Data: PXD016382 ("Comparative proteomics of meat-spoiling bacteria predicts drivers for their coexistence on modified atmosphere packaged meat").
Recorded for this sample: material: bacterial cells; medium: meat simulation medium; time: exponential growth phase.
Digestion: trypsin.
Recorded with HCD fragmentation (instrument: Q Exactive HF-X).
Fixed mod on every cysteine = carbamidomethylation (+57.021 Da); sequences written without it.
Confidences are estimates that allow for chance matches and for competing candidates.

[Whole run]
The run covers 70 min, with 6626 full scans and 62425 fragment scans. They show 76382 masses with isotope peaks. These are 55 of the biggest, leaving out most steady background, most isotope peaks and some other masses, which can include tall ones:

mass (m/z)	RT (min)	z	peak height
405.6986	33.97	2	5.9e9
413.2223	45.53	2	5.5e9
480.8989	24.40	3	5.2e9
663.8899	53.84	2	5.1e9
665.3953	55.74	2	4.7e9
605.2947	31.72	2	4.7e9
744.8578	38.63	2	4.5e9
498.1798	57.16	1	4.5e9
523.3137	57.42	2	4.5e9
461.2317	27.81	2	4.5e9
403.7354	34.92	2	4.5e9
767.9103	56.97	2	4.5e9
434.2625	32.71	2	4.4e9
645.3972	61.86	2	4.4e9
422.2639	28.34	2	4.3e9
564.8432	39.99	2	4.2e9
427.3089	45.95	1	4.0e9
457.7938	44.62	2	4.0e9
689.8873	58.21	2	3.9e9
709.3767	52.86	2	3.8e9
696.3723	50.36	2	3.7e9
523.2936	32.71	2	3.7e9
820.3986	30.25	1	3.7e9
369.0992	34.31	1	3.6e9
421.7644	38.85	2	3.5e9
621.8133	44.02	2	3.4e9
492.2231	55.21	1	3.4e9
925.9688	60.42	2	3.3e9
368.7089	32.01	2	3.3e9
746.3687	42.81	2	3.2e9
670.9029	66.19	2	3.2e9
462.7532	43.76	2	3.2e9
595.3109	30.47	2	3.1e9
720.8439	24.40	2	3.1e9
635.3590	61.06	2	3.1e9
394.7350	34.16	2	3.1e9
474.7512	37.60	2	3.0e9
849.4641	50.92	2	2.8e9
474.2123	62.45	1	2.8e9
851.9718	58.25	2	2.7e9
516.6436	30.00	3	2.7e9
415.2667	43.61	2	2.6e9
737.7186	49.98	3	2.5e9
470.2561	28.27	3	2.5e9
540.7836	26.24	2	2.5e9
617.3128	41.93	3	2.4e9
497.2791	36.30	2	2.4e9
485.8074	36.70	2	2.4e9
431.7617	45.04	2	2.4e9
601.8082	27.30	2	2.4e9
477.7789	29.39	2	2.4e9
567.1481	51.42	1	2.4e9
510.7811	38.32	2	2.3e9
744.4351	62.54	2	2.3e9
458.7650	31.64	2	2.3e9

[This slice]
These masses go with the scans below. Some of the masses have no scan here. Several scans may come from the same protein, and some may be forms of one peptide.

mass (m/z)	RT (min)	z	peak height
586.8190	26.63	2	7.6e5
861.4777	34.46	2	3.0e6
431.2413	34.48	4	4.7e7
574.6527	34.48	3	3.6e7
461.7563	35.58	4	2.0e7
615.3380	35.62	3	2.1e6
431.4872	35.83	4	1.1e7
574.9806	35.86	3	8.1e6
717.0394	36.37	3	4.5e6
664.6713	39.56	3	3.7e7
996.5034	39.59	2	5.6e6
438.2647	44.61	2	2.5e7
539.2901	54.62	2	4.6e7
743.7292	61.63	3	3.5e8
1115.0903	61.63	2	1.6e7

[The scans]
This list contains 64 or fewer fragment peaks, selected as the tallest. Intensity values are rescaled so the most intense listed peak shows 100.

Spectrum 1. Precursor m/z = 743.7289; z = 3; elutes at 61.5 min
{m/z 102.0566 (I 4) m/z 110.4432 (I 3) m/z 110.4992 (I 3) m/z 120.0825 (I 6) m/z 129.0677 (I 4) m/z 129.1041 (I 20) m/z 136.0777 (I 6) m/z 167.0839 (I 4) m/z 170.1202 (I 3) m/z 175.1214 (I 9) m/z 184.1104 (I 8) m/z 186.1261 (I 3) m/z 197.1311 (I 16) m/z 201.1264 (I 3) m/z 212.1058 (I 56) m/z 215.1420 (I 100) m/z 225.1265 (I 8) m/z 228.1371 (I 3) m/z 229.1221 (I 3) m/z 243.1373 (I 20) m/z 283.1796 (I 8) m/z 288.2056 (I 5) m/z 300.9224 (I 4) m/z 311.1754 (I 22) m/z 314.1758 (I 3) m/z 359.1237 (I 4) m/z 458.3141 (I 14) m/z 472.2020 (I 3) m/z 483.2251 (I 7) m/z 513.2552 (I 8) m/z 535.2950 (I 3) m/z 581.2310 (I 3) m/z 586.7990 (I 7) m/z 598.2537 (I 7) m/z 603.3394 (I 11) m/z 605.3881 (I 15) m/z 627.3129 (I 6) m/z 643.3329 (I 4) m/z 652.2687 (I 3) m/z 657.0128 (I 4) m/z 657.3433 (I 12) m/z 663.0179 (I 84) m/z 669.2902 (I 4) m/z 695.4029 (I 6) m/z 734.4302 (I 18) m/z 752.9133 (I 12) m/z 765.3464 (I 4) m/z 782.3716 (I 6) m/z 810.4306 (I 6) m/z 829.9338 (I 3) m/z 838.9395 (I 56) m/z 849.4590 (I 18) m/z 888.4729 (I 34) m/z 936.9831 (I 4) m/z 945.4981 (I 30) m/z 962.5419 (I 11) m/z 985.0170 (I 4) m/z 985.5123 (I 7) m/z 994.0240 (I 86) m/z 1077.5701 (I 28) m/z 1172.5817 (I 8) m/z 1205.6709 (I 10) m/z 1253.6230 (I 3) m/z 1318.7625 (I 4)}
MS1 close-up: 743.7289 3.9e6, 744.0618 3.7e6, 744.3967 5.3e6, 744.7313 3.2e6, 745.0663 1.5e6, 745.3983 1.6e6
Labelled peaks:
* 175.12 = y1
* 288.21 = y2
* 458.31 = y4
* 605.39 = y5
* 734.43 = y6
* 849.46 = y7
* 962.54 = y8
* 1077.57 = y9
* 1205.67 = y10
* 603.34 = y10²⁺
* 1318.76 = y11
* 695.40 = y12²⁺
* 752.91 = y13²⁺
* 810.43 = y14²⁺
* 838.94 = y15²⁺
* 888.47 = y16²⁺
* 945.50 = y17²⁺
* 994.02 = y18²⁺
* 663.02 = y18³⁺
* 243.14 = b2
* 829.93 = y15-H2O²⁺
* 936.98 = y17-NH3²⁺
* 985.02 = y18-H2O²⁺
* 985.51 = y18-NH3²⁺
* 225.13 = b2-H2O
* 535.30 = b5-H2O
* 102.06 = a1
* 215.14 = a2
* 184.11 = internal PN-CO
* 201.13 = internal DL-CO
* 212.11 = internal PN
* 229.12 = internal DL
* 311.18 = internal PNV
* 359.12 = internal GDDA
* 483.23 = internal PNVGD
* 598.25 = internal PNVGDD
* 120.08 = imm(F)
Proposed peptide: EIPNVGDDALKDLDEFGIIR [high]
Source protein: DNA-directed RNA polymerase subunit beta (rpoB, A0AAW9JRT0)

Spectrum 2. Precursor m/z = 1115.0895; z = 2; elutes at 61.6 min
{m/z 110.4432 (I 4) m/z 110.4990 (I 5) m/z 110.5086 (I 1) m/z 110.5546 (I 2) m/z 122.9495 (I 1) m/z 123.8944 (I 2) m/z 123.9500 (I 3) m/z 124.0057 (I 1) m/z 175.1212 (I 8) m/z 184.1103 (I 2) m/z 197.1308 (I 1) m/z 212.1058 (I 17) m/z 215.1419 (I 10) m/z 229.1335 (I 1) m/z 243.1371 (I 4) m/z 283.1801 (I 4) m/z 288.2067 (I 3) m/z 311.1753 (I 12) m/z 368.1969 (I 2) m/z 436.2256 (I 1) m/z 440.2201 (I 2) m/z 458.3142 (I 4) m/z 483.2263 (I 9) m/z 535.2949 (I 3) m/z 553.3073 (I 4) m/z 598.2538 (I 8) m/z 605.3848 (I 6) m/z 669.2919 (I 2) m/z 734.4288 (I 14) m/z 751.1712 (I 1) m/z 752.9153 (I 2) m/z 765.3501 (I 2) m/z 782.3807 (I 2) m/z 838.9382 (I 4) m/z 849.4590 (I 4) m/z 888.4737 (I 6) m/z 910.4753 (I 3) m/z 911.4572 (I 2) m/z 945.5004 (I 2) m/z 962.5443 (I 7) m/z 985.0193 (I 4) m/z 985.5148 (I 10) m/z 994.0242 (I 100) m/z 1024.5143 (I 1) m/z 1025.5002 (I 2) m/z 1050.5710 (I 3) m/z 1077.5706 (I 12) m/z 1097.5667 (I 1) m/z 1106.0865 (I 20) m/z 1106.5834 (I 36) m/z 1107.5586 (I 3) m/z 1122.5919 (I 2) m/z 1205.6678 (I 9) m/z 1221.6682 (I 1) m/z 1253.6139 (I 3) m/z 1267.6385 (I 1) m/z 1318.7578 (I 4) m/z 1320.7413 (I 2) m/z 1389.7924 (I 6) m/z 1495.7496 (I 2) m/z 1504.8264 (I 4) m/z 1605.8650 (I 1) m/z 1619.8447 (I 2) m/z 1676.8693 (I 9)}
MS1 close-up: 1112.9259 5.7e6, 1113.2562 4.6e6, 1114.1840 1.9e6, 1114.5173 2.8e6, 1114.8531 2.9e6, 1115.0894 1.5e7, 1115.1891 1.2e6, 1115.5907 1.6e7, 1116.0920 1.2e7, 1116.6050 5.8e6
The same neutral mass as scan 1, at another charge and at about the same time. The peaks in common include that scan's y9, y10, y11, y13²⁺, y15²⁺, y16²⁺, y17²⁺ and y18²⁺.
Labelled peaks:
* 175.12 = y1
* 288.21 = y2
* 458.31 = y4
* 605.38 = y5
* 734.43 = y6
* 849.46 = y7
* 962.54 = y8
* 1077.57 = y9
* 1205.67 = y10
* 1318.76 = y11
* 1389.79 = y12
* 1504.83 = y13
* 752.92 = y13²⁺
* 1619.84 = y14
* 1676.87 = y15
* 838.94 = y15²⁺
* 888.47 = y16²⁺
* 945.50 = y17²⁺
* 994.02 = y18²⁺
* 1050.57 = y19²⁺
* 243.14 = b2
* 553.31 = b5
* 1024.51 = b10
* 1267.64 = b12
* 1495.75 = b14
* 985.02 = y18-H2O²⁺
* 985.51 = y18-NH3²⁺
* 436.23 = b4-H2O
* 535.29 = b5-H2O
* 215.14 = a2
* 1106.09 = parent-H2O²⁺
* 1106.58 = parent-NH3²⁺
* 184.11 = internal PN-CO
* 212.11 = internal PN
* 311.18 = internal PNV
* 368.20 = internal PNVG
* 483.23 = internal PNVGD
* 598.25 = internal PNVGDD
Proposed peptide: EIPNVGDDALKDLDEFGIIR [high]
Source protein: DNA-directed RNA polymerase subunit beta (rpoB, A0AAW9JRT0)

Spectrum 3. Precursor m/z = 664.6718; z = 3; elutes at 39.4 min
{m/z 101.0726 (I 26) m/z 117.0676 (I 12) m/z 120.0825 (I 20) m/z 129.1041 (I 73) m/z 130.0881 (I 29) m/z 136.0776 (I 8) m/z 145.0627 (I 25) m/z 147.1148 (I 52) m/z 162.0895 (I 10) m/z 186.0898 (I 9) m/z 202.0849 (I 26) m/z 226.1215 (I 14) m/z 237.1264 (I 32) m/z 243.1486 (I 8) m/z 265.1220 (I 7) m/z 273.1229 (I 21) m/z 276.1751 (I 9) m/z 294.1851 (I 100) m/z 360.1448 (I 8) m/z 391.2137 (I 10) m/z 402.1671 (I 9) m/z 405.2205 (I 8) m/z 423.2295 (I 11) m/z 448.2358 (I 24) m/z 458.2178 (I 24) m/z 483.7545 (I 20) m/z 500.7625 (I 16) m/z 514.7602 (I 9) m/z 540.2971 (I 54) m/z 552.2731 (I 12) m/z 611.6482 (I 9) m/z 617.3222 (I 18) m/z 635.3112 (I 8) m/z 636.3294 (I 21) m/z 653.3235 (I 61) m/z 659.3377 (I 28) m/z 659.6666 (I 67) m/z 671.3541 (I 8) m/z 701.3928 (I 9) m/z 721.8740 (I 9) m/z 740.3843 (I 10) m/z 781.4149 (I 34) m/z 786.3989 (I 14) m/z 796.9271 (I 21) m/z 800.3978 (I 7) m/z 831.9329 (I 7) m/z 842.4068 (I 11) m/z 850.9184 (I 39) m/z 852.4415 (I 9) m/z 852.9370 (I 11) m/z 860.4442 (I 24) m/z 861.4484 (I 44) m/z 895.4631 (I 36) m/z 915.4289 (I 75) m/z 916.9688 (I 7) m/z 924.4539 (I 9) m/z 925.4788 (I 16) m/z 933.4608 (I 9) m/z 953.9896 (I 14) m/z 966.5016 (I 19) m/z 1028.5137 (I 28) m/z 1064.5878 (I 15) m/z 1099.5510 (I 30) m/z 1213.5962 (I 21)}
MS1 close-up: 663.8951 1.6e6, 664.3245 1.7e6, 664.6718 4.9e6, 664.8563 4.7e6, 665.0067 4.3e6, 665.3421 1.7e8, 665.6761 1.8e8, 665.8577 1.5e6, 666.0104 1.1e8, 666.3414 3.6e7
Labelled peaks:
* 701.39 = y12²⁺
* 781.41 = y13²⁺
* 831.93 = y14²⁺
* 860.44 = y15²⁺
* 202.08 = b2
* 273.12 = b3
* 101.07 = imm(Q)
* 136.08 = imm(Y)
Proposed peptide: SNAGTCYNQRPIVALGDR [low]
Source protein: DNA-directed RNA polymerase subunit beta (rpoB, A0AAW9JRT0), if the peptide is right

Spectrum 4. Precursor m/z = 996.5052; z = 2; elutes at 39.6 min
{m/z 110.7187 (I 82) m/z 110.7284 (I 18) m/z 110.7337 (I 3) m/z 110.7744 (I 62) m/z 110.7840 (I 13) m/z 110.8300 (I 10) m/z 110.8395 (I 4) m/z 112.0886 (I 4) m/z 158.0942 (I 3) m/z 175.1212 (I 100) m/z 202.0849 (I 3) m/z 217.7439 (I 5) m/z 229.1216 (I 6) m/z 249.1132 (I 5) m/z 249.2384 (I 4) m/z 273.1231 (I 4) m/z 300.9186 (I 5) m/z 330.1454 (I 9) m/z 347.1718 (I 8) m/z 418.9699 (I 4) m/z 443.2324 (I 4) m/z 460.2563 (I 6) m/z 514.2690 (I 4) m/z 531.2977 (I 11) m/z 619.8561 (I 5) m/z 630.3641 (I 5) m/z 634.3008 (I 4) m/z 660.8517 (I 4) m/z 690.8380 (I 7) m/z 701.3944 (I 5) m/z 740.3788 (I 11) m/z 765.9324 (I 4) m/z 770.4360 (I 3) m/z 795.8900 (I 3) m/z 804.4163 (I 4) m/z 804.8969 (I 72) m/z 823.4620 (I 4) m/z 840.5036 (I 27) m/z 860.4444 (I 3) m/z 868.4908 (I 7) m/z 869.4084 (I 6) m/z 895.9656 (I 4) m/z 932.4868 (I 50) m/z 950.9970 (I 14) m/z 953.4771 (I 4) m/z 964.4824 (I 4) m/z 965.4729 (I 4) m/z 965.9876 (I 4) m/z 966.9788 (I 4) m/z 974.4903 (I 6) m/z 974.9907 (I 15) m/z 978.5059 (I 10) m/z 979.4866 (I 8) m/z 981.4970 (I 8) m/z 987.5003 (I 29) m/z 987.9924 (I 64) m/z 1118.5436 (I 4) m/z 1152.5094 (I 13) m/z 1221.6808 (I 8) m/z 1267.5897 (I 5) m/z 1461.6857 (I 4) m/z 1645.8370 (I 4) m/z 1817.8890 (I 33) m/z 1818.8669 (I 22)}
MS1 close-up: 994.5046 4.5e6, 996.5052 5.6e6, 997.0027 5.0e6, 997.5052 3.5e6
Labelled peaks:
* 175.12 = y1
* 347.17 = y3
* 460.26 = y4
* 531.30 = y5
* 630.36 = y6
* 840.50 = y8
* 619.86 = y11²⁺
* 701.39 = y12²⁺
* 860.44 = y15²⁺
* 895.97 = y16²⁺
* 202.08 = b2
* 273.12 = b3
* 330.15 = b4
* 1152.51 = b10
* 1645.84 = b15
* 1817.89 = b17
* 158.09 = y1-NH3
* 443.23 = y4-NH3
* 514.27 = y5-NH3
* 1221.68 = y11-NH3
* 987.50 = parent-H2O²⁺
* 987.99 = parent-NH3²⁺
* 112.09 = imm(R-NH3)
Proposed peptide: SNAGTCYNQRPIVALGDR [high]
Source protein: DNA-directed RNA polymerase subunit beta (rpoB, A0AAW9JRT0)

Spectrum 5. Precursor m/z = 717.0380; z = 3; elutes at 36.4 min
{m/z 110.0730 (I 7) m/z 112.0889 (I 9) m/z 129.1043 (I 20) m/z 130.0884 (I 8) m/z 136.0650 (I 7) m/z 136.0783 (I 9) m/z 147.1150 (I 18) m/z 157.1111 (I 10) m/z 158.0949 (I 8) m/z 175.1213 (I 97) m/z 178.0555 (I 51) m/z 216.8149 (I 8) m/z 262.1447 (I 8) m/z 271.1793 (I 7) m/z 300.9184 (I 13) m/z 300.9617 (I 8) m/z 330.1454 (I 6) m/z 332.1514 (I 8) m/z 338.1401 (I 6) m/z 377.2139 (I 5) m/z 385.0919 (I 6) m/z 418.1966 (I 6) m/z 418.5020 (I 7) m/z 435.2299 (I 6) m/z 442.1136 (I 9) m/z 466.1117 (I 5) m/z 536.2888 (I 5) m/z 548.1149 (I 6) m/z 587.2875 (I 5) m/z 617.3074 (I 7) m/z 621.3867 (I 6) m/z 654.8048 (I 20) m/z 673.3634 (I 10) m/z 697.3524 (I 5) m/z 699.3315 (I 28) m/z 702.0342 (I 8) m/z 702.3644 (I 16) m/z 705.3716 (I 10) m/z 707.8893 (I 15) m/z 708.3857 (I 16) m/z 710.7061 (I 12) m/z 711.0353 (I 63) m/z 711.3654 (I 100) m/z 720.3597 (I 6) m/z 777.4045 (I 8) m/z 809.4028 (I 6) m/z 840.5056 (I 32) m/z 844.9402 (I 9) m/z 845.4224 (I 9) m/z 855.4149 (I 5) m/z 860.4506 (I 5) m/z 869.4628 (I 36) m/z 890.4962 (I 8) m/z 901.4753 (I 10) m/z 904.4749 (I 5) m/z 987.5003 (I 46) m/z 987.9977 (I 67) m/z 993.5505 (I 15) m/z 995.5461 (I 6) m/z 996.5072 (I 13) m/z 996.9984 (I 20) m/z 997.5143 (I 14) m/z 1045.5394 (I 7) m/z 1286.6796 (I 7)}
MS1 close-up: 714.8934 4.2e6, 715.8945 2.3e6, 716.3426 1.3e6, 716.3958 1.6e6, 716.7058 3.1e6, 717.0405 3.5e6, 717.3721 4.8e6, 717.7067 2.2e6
Labelled peaks:
* 175.12 = y1
* 840.51 = y8
* 860.45 = y15²⁺
* 996.51 = y18²⁺
* 587.29 = b6
* 654.80 = b11²⁺
* 809.40 = b14²⁺
* 844.94 = b15²⁺
* 901.48 = b16²⁺
* 987.50 = b18²⁺
* 157.11 = y1-H2O
* 158.09 = y1-NH3
* 330.15 = y3-NH3
* 988.00 = y18-NH3²⁺
* 710.71 = parent-H2O³⁺
* 711.04 = parent-NH3³⁺
* 112.09 = imm(R-NH3)
* 136.08 = imm(Y)
* 711.37 = parent-NH3³⁺ 13C
Proposed peptide: RSNAGTCYNQRPIVALGDR picked at isotope +1 [fairly high]
Source protein: DNA-directed RNA polymerase subunit beta (rpoB, A0AAW9JRT0)

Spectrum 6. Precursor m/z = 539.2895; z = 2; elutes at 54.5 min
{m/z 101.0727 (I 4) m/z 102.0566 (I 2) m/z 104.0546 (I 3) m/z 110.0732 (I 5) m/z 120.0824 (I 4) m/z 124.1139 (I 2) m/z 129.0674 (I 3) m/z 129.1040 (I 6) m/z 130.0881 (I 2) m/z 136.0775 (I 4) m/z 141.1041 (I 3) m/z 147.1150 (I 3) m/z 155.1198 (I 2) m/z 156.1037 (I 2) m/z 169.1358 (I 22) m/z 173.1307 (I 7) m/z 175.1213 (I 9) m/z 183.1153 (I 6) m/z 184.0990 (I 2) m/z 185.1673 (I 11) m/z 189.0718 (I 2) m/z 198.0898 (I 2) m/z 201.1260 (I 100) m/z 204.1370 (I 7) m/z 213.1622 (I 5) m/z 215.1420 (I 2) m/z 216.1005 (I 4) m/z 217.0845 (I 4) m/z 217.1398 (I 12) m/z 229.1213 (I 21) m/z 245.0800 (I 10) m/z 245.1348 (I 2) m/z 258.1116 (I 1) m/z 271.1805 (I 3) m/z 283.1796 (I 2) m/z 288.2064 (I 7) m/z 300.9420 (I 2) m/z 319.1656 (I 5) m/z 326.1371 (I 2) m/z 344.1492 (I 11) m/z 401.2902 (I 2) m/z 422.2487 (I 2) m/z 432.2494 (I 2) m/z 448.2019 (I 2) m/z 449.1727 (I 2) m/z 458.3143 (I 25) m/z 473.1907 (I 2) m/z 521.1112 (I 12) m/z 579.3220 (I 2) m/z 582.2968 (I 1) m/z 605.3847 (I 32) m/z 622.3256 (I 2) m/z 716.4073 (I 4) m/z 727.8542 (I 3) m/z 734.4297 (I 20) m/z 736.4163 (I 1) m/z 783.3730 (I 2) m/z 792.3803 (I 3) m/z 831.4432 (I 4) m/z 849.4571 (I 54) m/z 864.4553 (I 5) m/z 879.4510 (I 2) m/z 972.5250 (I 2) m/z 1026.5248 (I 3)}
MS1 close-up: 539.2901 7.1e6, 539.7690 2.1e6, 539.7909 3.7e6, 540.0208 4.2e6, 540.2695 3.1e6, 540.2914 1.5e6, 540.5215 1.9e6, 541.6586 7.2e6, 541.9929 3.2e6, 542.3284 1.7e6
Relative to scan 2, the neutral mass is about 1151.60 Da lighter. Shared peaks include scan 2's y1, y2, y4, y5, y6 and y7. Shifted by that mass: scan 2's b14 to 344.15 (b3 here).
Labelled peaks:
* 175.12 = y1
* 288.21 = y2
* 401.29 = y3
* 458.31 = y4
* 605.38 = y5
* 734.43 = y6
* 849.46 = y7
* 229.12 = b2
* 344.15 = b3
* 473.19 = b4
* 271.18 = y2-NH3
* 831.44 = y7-H2O
* 326.14 = b3-H2O
* 201.13 = a2
* 217.08 = internal DE-CO
* 245.08 = internal DE
* 449.17 = internal DEFG
* 102.06 = imm(E)
* 120.08 = imm(F)
Proposed peptide: DLDEFGIIR [high]
Source protein: DNA-directed RNA polymerase subunit beta (rpoB, A0AAW9JRT0)
Probably mixed in: LMGASIEGAYHFYHFIDGK, charge 4, m/z 539.77; its peaks: y1 147.12, y2 204.14, b2 245.13, y3 319.17, y4 432.25, y5 579.32, y7 879.45

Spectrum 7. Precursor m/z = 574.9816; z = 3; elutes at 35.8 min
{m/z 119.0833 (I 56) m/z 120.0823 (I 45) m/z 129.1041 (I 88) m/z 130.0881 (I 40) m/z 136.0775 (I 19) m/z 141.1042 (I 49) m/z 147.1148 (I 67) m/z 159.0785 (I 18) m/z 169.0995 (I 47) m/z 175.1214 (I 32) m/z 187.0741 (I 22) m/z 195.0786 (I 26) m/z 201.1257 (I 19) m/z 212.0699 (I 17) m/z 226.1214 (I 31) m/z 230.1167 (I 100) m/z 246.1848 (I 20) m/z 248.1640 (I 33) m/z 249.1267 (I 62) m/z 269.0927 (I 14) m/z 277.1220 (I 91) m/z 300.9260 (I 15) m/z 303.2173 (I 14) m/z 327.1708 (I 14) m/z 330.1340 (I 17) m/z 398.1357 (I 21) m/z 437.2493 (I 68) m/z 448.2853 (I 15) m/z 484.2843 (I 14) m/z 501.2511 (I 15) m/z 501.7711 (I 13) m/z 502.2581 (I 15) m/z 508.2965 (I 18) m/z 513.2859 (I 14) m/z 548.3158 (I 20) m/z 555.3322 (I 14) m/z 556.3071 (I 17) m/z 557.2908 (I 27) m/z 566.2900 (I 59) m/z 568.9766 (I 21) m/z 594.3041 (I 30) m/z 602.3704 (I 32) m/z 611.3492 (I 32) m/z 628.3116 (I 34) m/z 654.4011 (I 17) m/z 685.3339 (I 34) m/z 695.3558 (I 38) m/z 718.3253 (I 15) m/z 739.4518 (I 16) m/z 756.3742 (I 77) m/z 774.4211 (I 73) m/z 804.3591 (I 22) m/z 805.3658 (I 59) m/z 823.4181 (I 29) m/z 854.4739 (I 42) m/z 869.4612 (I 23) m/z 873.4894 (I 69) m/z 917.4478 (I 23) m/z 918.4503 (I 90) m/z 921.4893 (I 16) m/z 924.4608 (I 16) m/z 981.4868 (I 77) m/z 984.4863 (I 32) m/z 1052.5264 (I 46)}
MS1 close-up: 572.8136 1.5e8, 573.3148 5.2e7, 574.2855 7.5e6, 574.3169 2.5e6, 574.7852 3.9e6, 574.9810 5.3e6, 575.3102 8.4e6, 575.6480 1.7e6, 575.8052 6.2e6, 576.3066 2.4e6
Labelled peaks:
* 147.11 = y1
* 248.16 = y2
* 448.29 = y4
* 611.35 = y5
* 739.45 = y6
* 854.47 = y7
* 484.28 = y8²⁺
* 548.32 = y10²⁺
* 513.29 = b4
* 628.31 = b5
* 685.33 = b6
* 756.37 = b7
* 869.46 = b8
* 984.49 = b9
* 129.10 = y1-H2O
* 130.09 = y1-NH3
* 568.98 = parent-H2O³⁺
* 136.08 = imm(Y)
Proposed peptide: IRQDN[Deamidated]GALDKYSITK [high]
Source protein: DNA-directed RNA polymerase subunit beta (rpoB, A0AAW9JRT0)

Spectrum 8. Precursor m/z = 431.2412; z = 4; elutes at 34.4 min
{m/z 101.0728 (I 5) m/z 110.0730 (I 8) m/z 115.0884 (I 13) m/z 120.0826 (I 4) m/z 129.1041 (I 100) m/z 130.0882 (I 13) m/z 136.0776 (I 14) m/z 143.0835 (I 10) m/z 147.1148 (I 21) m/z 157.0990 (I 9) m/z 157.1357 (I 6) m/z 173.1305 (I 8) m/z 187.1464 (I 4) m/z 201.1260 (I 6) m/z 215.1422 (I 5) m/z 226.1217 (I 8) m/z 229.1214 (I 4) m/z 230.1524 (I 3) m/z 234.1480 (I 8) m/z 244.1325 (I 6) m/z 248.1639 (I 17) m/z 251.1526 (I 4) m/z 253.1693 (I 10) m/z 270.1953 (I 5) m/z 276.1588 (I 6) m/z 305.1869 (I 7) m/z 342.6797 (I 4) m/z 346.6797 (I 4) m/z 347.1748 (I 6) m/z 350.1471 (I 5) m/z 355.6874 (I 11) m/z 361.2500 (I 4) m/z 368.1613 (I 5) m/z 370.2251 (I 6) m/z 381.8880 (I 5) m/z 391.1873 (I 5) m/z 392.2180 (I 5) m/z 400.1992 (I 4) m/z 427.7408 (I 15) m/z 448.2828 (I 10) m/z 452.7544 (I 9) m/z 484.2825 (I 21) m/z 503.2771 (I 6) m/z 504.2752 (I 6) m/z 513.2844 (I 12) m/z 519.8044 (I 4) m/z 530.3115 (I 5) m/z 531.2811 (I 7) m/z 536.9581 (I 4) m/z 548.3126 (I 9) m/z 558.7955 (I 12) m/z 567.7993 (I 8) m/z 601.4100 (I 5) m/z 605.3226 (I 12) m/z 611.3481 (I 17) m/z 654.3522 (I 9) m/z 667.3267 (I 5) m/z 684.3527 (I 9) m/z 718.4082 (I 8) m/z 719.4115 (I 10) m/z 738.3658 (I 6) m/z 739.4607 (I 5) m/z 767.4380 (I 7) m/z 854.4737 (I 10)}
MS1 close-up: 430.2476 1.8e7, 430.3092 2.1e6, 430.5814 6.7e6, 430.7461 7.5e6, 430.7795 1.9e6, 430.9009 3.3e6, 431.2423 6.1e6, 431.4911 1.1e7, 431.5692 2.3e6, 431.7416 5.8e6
Compared with scan 7, the neutral mass is about 0.99 Da lighter. Recurring here: scan 7's b4, y1, y2, y4, y5, y7, y8²⁺ and y10²⁺. Shifted by that mass: that scan's b6 to 684.35.
Labelled peaks:
* 147.11 = y1
* 248.16 = y2
* 361.25 = y3
* 448.28 = y4
* 611.35 = y5
* 370.23 = y6²⁺
* 854.47 = y7
* 427.74 = y7²⁺
* 484.28 = y8²⁺
* 519.80 = y9²⁺
* 548.31 = y10²⁺
* 536.96 = y14³⁺
* 270.20 = b2
* 513.28 = b4
* 684.35 = b6
* 342.68 = b6²⁺
* 129.10 = y1-H2O
* 130.09 = y1-NH3
* 230.15 = y2-H2O
* 253.17 = b2-NH3
* 667.33 = b6-NH3
* 738.37 = b7-NH3
* 400.20 = internal RQD
* 101.07 = imm(Q)
* 136.08 = imm(Y)
Proposed peptide: IRQDNGALDKYSITK [high]
Source protein: DNA-directed RNA polymerase subunit beta (rpoB, A0AAW9JRT0)
Probably mixed in: AALTIDEK, charge 2, m/z 430.75; its peaks: b2 143.08, y2 276.16, y3 391.19, y4 504.28, y5 605.32, y6 718.41

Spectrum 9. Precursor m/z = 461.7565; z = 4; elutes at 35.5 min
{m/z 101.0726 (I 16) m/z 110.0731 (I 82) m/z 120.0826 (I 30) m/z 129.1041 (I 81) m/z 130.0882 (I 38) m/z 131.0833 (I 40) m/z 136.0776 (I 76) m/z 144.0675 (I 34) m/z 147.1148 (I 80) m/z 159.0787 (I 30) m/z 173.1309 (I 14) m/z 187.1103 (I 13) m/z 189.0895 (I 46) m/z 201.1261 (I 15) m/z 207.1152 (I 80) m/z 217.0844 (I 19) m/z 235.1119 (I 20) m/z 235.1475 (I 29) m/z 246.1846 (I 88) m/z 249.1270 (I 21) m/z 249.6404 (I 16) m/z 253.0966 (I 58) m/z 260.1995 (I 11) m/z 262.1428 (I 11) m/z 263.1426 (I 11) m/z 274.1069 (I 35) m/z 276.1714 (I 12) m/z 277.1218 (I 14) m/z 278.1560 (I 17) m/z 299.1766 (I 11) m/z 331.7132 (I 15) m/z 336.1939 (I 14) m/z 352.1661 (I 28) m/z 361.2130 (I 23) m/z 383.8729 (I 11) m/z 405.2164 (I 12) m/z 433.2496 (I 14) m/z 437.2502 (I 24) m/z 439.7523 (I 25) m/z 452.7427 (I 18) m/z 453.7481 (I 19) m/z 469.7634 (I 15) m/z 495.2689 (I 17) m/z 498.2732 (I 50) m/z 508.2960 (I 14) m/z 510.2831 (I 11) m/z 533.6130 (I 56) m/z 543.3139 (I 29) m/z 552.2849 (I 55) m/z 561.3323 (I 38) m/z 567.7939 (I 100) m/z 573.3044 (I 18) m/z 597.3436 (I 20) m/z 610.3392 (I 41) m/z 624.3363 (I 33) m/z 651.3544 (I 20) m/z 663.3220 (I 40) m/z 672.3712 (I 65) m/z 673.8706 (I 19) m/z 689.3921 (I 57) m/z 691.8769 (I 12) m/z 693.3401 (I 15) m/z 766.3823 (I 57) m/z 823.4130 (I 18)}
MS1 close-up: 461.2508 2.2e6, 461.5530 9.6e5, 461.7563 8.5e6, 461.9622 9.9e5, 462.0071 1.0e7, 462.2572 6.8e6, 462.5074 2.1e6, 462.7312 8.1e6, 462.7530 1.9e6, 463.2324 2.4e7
Labelled peaks:
* 147.11 = y1
* 246.18 = y2
* 361.21 = y3
* 498.27 = y4
* 249.64 = y4²⁺
* 597.34 = y5
* 299.18 = y5²⁺
* 469.76 = y10²⁺
* 543.31 = y16³⁺
* 217.08 = b2
* 573.30 = b5
* 672.37 = b6
* 453.75 = b8²⁺
* 567.79 = b12²⁺
* 624.34 = b13²⁺
* 673.87 = b14²⁺
* 495.27 = b15³⁺
* 533.61 = b16³⁺
* 129.10 = y1-H2O
* 130.09 = y1-NH3
* 189.09 = a2
* 173.13 = internal SL-CO
* 201.13 = internal SL
* 253.10 = internal HD
* 352.17 = internal VHD
* 110.07 = imm(H)
Proposed peptide: DTSLRVPHGGGGIVHDVK [high]
Source protein: DNA-directed RNA polymerase subunit beta (rpoB, A0AAW9JRT0)

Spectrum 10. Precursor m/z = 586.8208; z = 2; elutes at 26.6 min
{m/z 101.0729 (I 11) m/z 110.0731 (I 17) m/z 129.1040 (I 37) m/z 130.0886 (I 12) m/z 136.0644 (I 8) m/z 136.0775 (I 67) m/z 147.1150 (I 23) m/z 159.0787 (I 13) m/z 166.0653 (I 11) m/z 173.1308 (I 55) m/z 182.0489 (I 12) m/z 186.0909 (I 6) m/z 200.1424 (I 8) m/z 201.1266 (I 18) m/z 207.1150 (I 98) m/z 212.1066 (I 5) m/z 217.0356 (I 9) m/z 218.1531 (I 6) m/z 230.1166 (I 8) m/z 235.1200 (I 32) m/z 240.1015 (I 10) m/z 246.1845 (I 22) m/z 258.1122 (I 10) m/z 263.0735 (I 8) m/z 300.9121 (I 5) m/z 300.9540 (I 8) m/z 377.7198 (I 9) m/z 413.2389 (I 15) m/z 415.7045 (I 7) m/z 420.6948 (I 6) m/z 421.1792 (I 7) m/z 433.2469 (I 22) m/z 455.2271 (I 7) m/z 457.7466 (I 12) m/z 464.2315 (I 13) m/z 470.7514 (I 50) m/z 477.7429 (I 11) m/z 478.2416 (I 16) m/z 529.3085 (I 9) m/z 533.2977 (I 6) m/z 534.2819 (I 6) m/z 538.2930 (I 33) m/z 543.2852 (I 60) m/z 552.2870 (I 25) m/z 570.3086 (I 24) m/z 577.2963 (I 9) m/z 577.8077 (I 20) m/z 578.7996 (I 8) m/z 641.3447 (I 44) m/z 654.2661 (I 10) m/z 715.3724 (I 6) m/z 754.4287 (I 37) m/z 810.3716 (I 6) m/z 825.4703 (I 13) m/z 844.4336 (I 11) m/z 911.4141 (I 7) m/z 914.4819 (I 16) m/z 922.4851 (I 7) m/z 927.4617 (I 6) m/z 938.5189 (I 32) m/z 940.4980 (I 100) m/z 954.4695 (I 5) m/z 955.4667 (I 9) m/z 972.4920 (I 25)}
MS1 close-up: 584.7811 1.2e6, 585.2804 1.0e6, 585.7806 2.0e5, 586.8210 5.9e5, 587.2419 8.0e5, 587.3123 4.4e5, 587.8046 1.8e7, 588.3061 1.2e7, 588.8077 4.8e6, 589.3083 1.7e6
Labelled peaks:
* 147.12 = y1
* 246.18 = y2
* 938.52 = y10
* 538.29 = y11²⁺
* 235.12 = b2
* 927.46 = b10
* 464.23 = b10²⁺
* 129.10 = y1-H2O
* 130.09 = y1-NH3
* 455.23 = b10-H2O²⁺
* 110.07 = imm(H)
Proposed peptide: PHGGGGIVHDVK [low]
Source protein: DNA-directed RNA polymerase subunit beta (rpoB, A0AAW9JRT0), if the peptide is right

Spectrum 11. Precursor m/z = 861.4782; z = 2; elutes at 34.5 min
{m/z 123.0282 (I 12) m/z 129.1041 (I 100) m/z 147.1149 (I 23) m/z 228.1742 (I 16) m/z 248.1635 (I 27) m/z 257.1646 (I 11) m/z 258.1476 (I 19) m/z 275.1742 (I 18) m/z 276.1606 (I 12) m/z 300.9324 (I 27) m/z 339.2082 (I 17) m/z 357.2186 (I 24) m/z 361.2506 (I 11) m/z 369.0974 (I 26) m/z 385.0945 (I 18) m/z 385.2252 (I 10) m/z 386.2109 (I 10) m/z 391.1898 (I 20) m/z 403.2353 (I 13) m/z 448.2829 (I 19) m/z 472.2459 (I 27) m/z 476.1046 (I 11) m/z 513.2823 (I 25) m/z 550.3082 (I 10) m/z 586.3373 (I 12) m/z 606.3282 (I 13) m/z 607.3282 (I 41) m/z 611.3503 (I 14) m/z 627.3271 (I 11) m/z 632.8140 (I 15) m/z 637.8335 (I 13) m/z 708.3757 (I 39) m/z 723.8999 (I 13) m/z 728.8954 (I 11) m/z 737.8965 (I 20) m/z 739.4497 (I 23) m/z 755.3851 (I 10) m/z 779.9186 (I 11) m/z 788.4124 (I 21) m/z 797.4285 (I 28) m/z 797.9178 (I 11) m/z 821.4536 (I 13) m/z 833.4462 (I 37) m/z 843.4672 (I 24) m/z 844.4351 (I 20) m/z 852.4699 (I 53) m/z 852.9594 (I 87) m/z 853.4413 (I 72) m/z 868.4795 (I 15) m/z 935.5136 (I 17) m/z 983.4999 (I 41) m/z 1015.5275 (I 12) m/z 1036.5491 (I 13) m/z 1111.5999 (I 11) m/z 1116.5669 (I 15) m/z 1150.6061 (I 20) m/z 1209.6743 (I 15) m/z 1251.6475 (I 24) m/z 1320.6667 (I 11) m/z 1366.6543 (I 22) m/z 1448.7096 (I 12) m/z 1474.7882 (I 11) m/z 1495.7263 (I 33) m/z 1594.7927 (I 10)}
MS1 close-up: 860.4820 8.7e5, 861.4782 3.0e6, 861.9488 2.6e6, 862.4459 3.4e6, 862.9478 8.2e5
The same neutral mass as scan 8, in a different charge state and at about the same time. Recurring here: scan 8's b4, y1, y2, y3, y4 and y5.
Labelled peaks:
* 147.11 = y1
* 248.16 = y2
* 361.25 = y3
* 448.28 = y4
* 611.35 = y5
* 739.45 = y6
* 1209.67 = y11
* 513.28 = b4
* 627.33 = b5
* 755.39 = b7
* 868.48 = b8
* 983.50 = b9
* 1111.60 = b10
* 637.83 = b11²⁺
* 1474.79 = b13
* 737.90 = b13²⁺
* 788.41 = b14²⁺
* 129.10 = y1-H2O
* 728.90 = b13-H2O²⁺
* 779.92 = b14-NH3²⁺
* 852.47 = parent-H2O²⁺
* 852.96 = parent-NH3²⁺
* 357.22 = internal LDK
Proposed peptide: IRQDNGALDKYSITK [high]
Source protein: DNA-directed RNA polymerase subunit beta (rpoB, A0AAW9JRT0)

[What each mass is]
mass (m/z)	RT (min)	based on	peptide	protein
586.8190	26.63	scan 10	PHGGGGIVHDVK (uncertain)	rpoB, if the peptide is right
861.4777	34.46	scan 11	IRQDNGALDKYSITK	rpoB
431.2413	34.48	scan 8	IRQDNGALDKYSITK	rpoB
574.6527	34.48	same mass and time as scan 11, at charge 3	IRQDNGALDKYSITK	rpoB
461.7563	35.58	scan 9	DTSLRVPHGGGGIVHDVK	rpoB
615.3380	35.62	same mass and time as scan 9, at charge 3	DTSLRVPHGGGGIVHDVK	rpoB
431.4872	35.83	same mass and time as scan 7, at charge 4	IRQDN[Deamidated]GALDKYSITK	rpoB
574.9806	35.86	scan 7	IRQDN[Deamidated]GALDKYSITK	rpoB
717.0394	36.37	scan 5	RSNAGTCYNQRPIVALGDR picked at isotope +1	rpoB
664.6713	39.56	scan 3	SNAGTCYNQRPIVALGDR (uncertain)	rpoB, if the peptide is right
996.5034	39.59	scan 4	SNAGTCYNQRPIVALGDR	rpoB
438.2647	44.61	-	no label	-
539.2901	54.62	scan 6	DLDEFGIIR	rpoB
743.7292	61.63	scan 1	EIPNVGDDALKDLDEFGIIR	rpoB
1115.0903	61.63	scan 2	EIPNVGDDALKDLDEFGIIR	rpoB

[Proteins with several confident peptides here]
- Scans 1, 2, 4, 5, 6, 7, 8, 9 and 11: 6 peptides of DNA-directed RNA polymerase subunit beta (rpoB, A0AAW9JRT0). These scans cover residues 699-713, 716-734, 811-830 and 873-890 of its 1193 residues. Scans 3 and 10 may belong here too.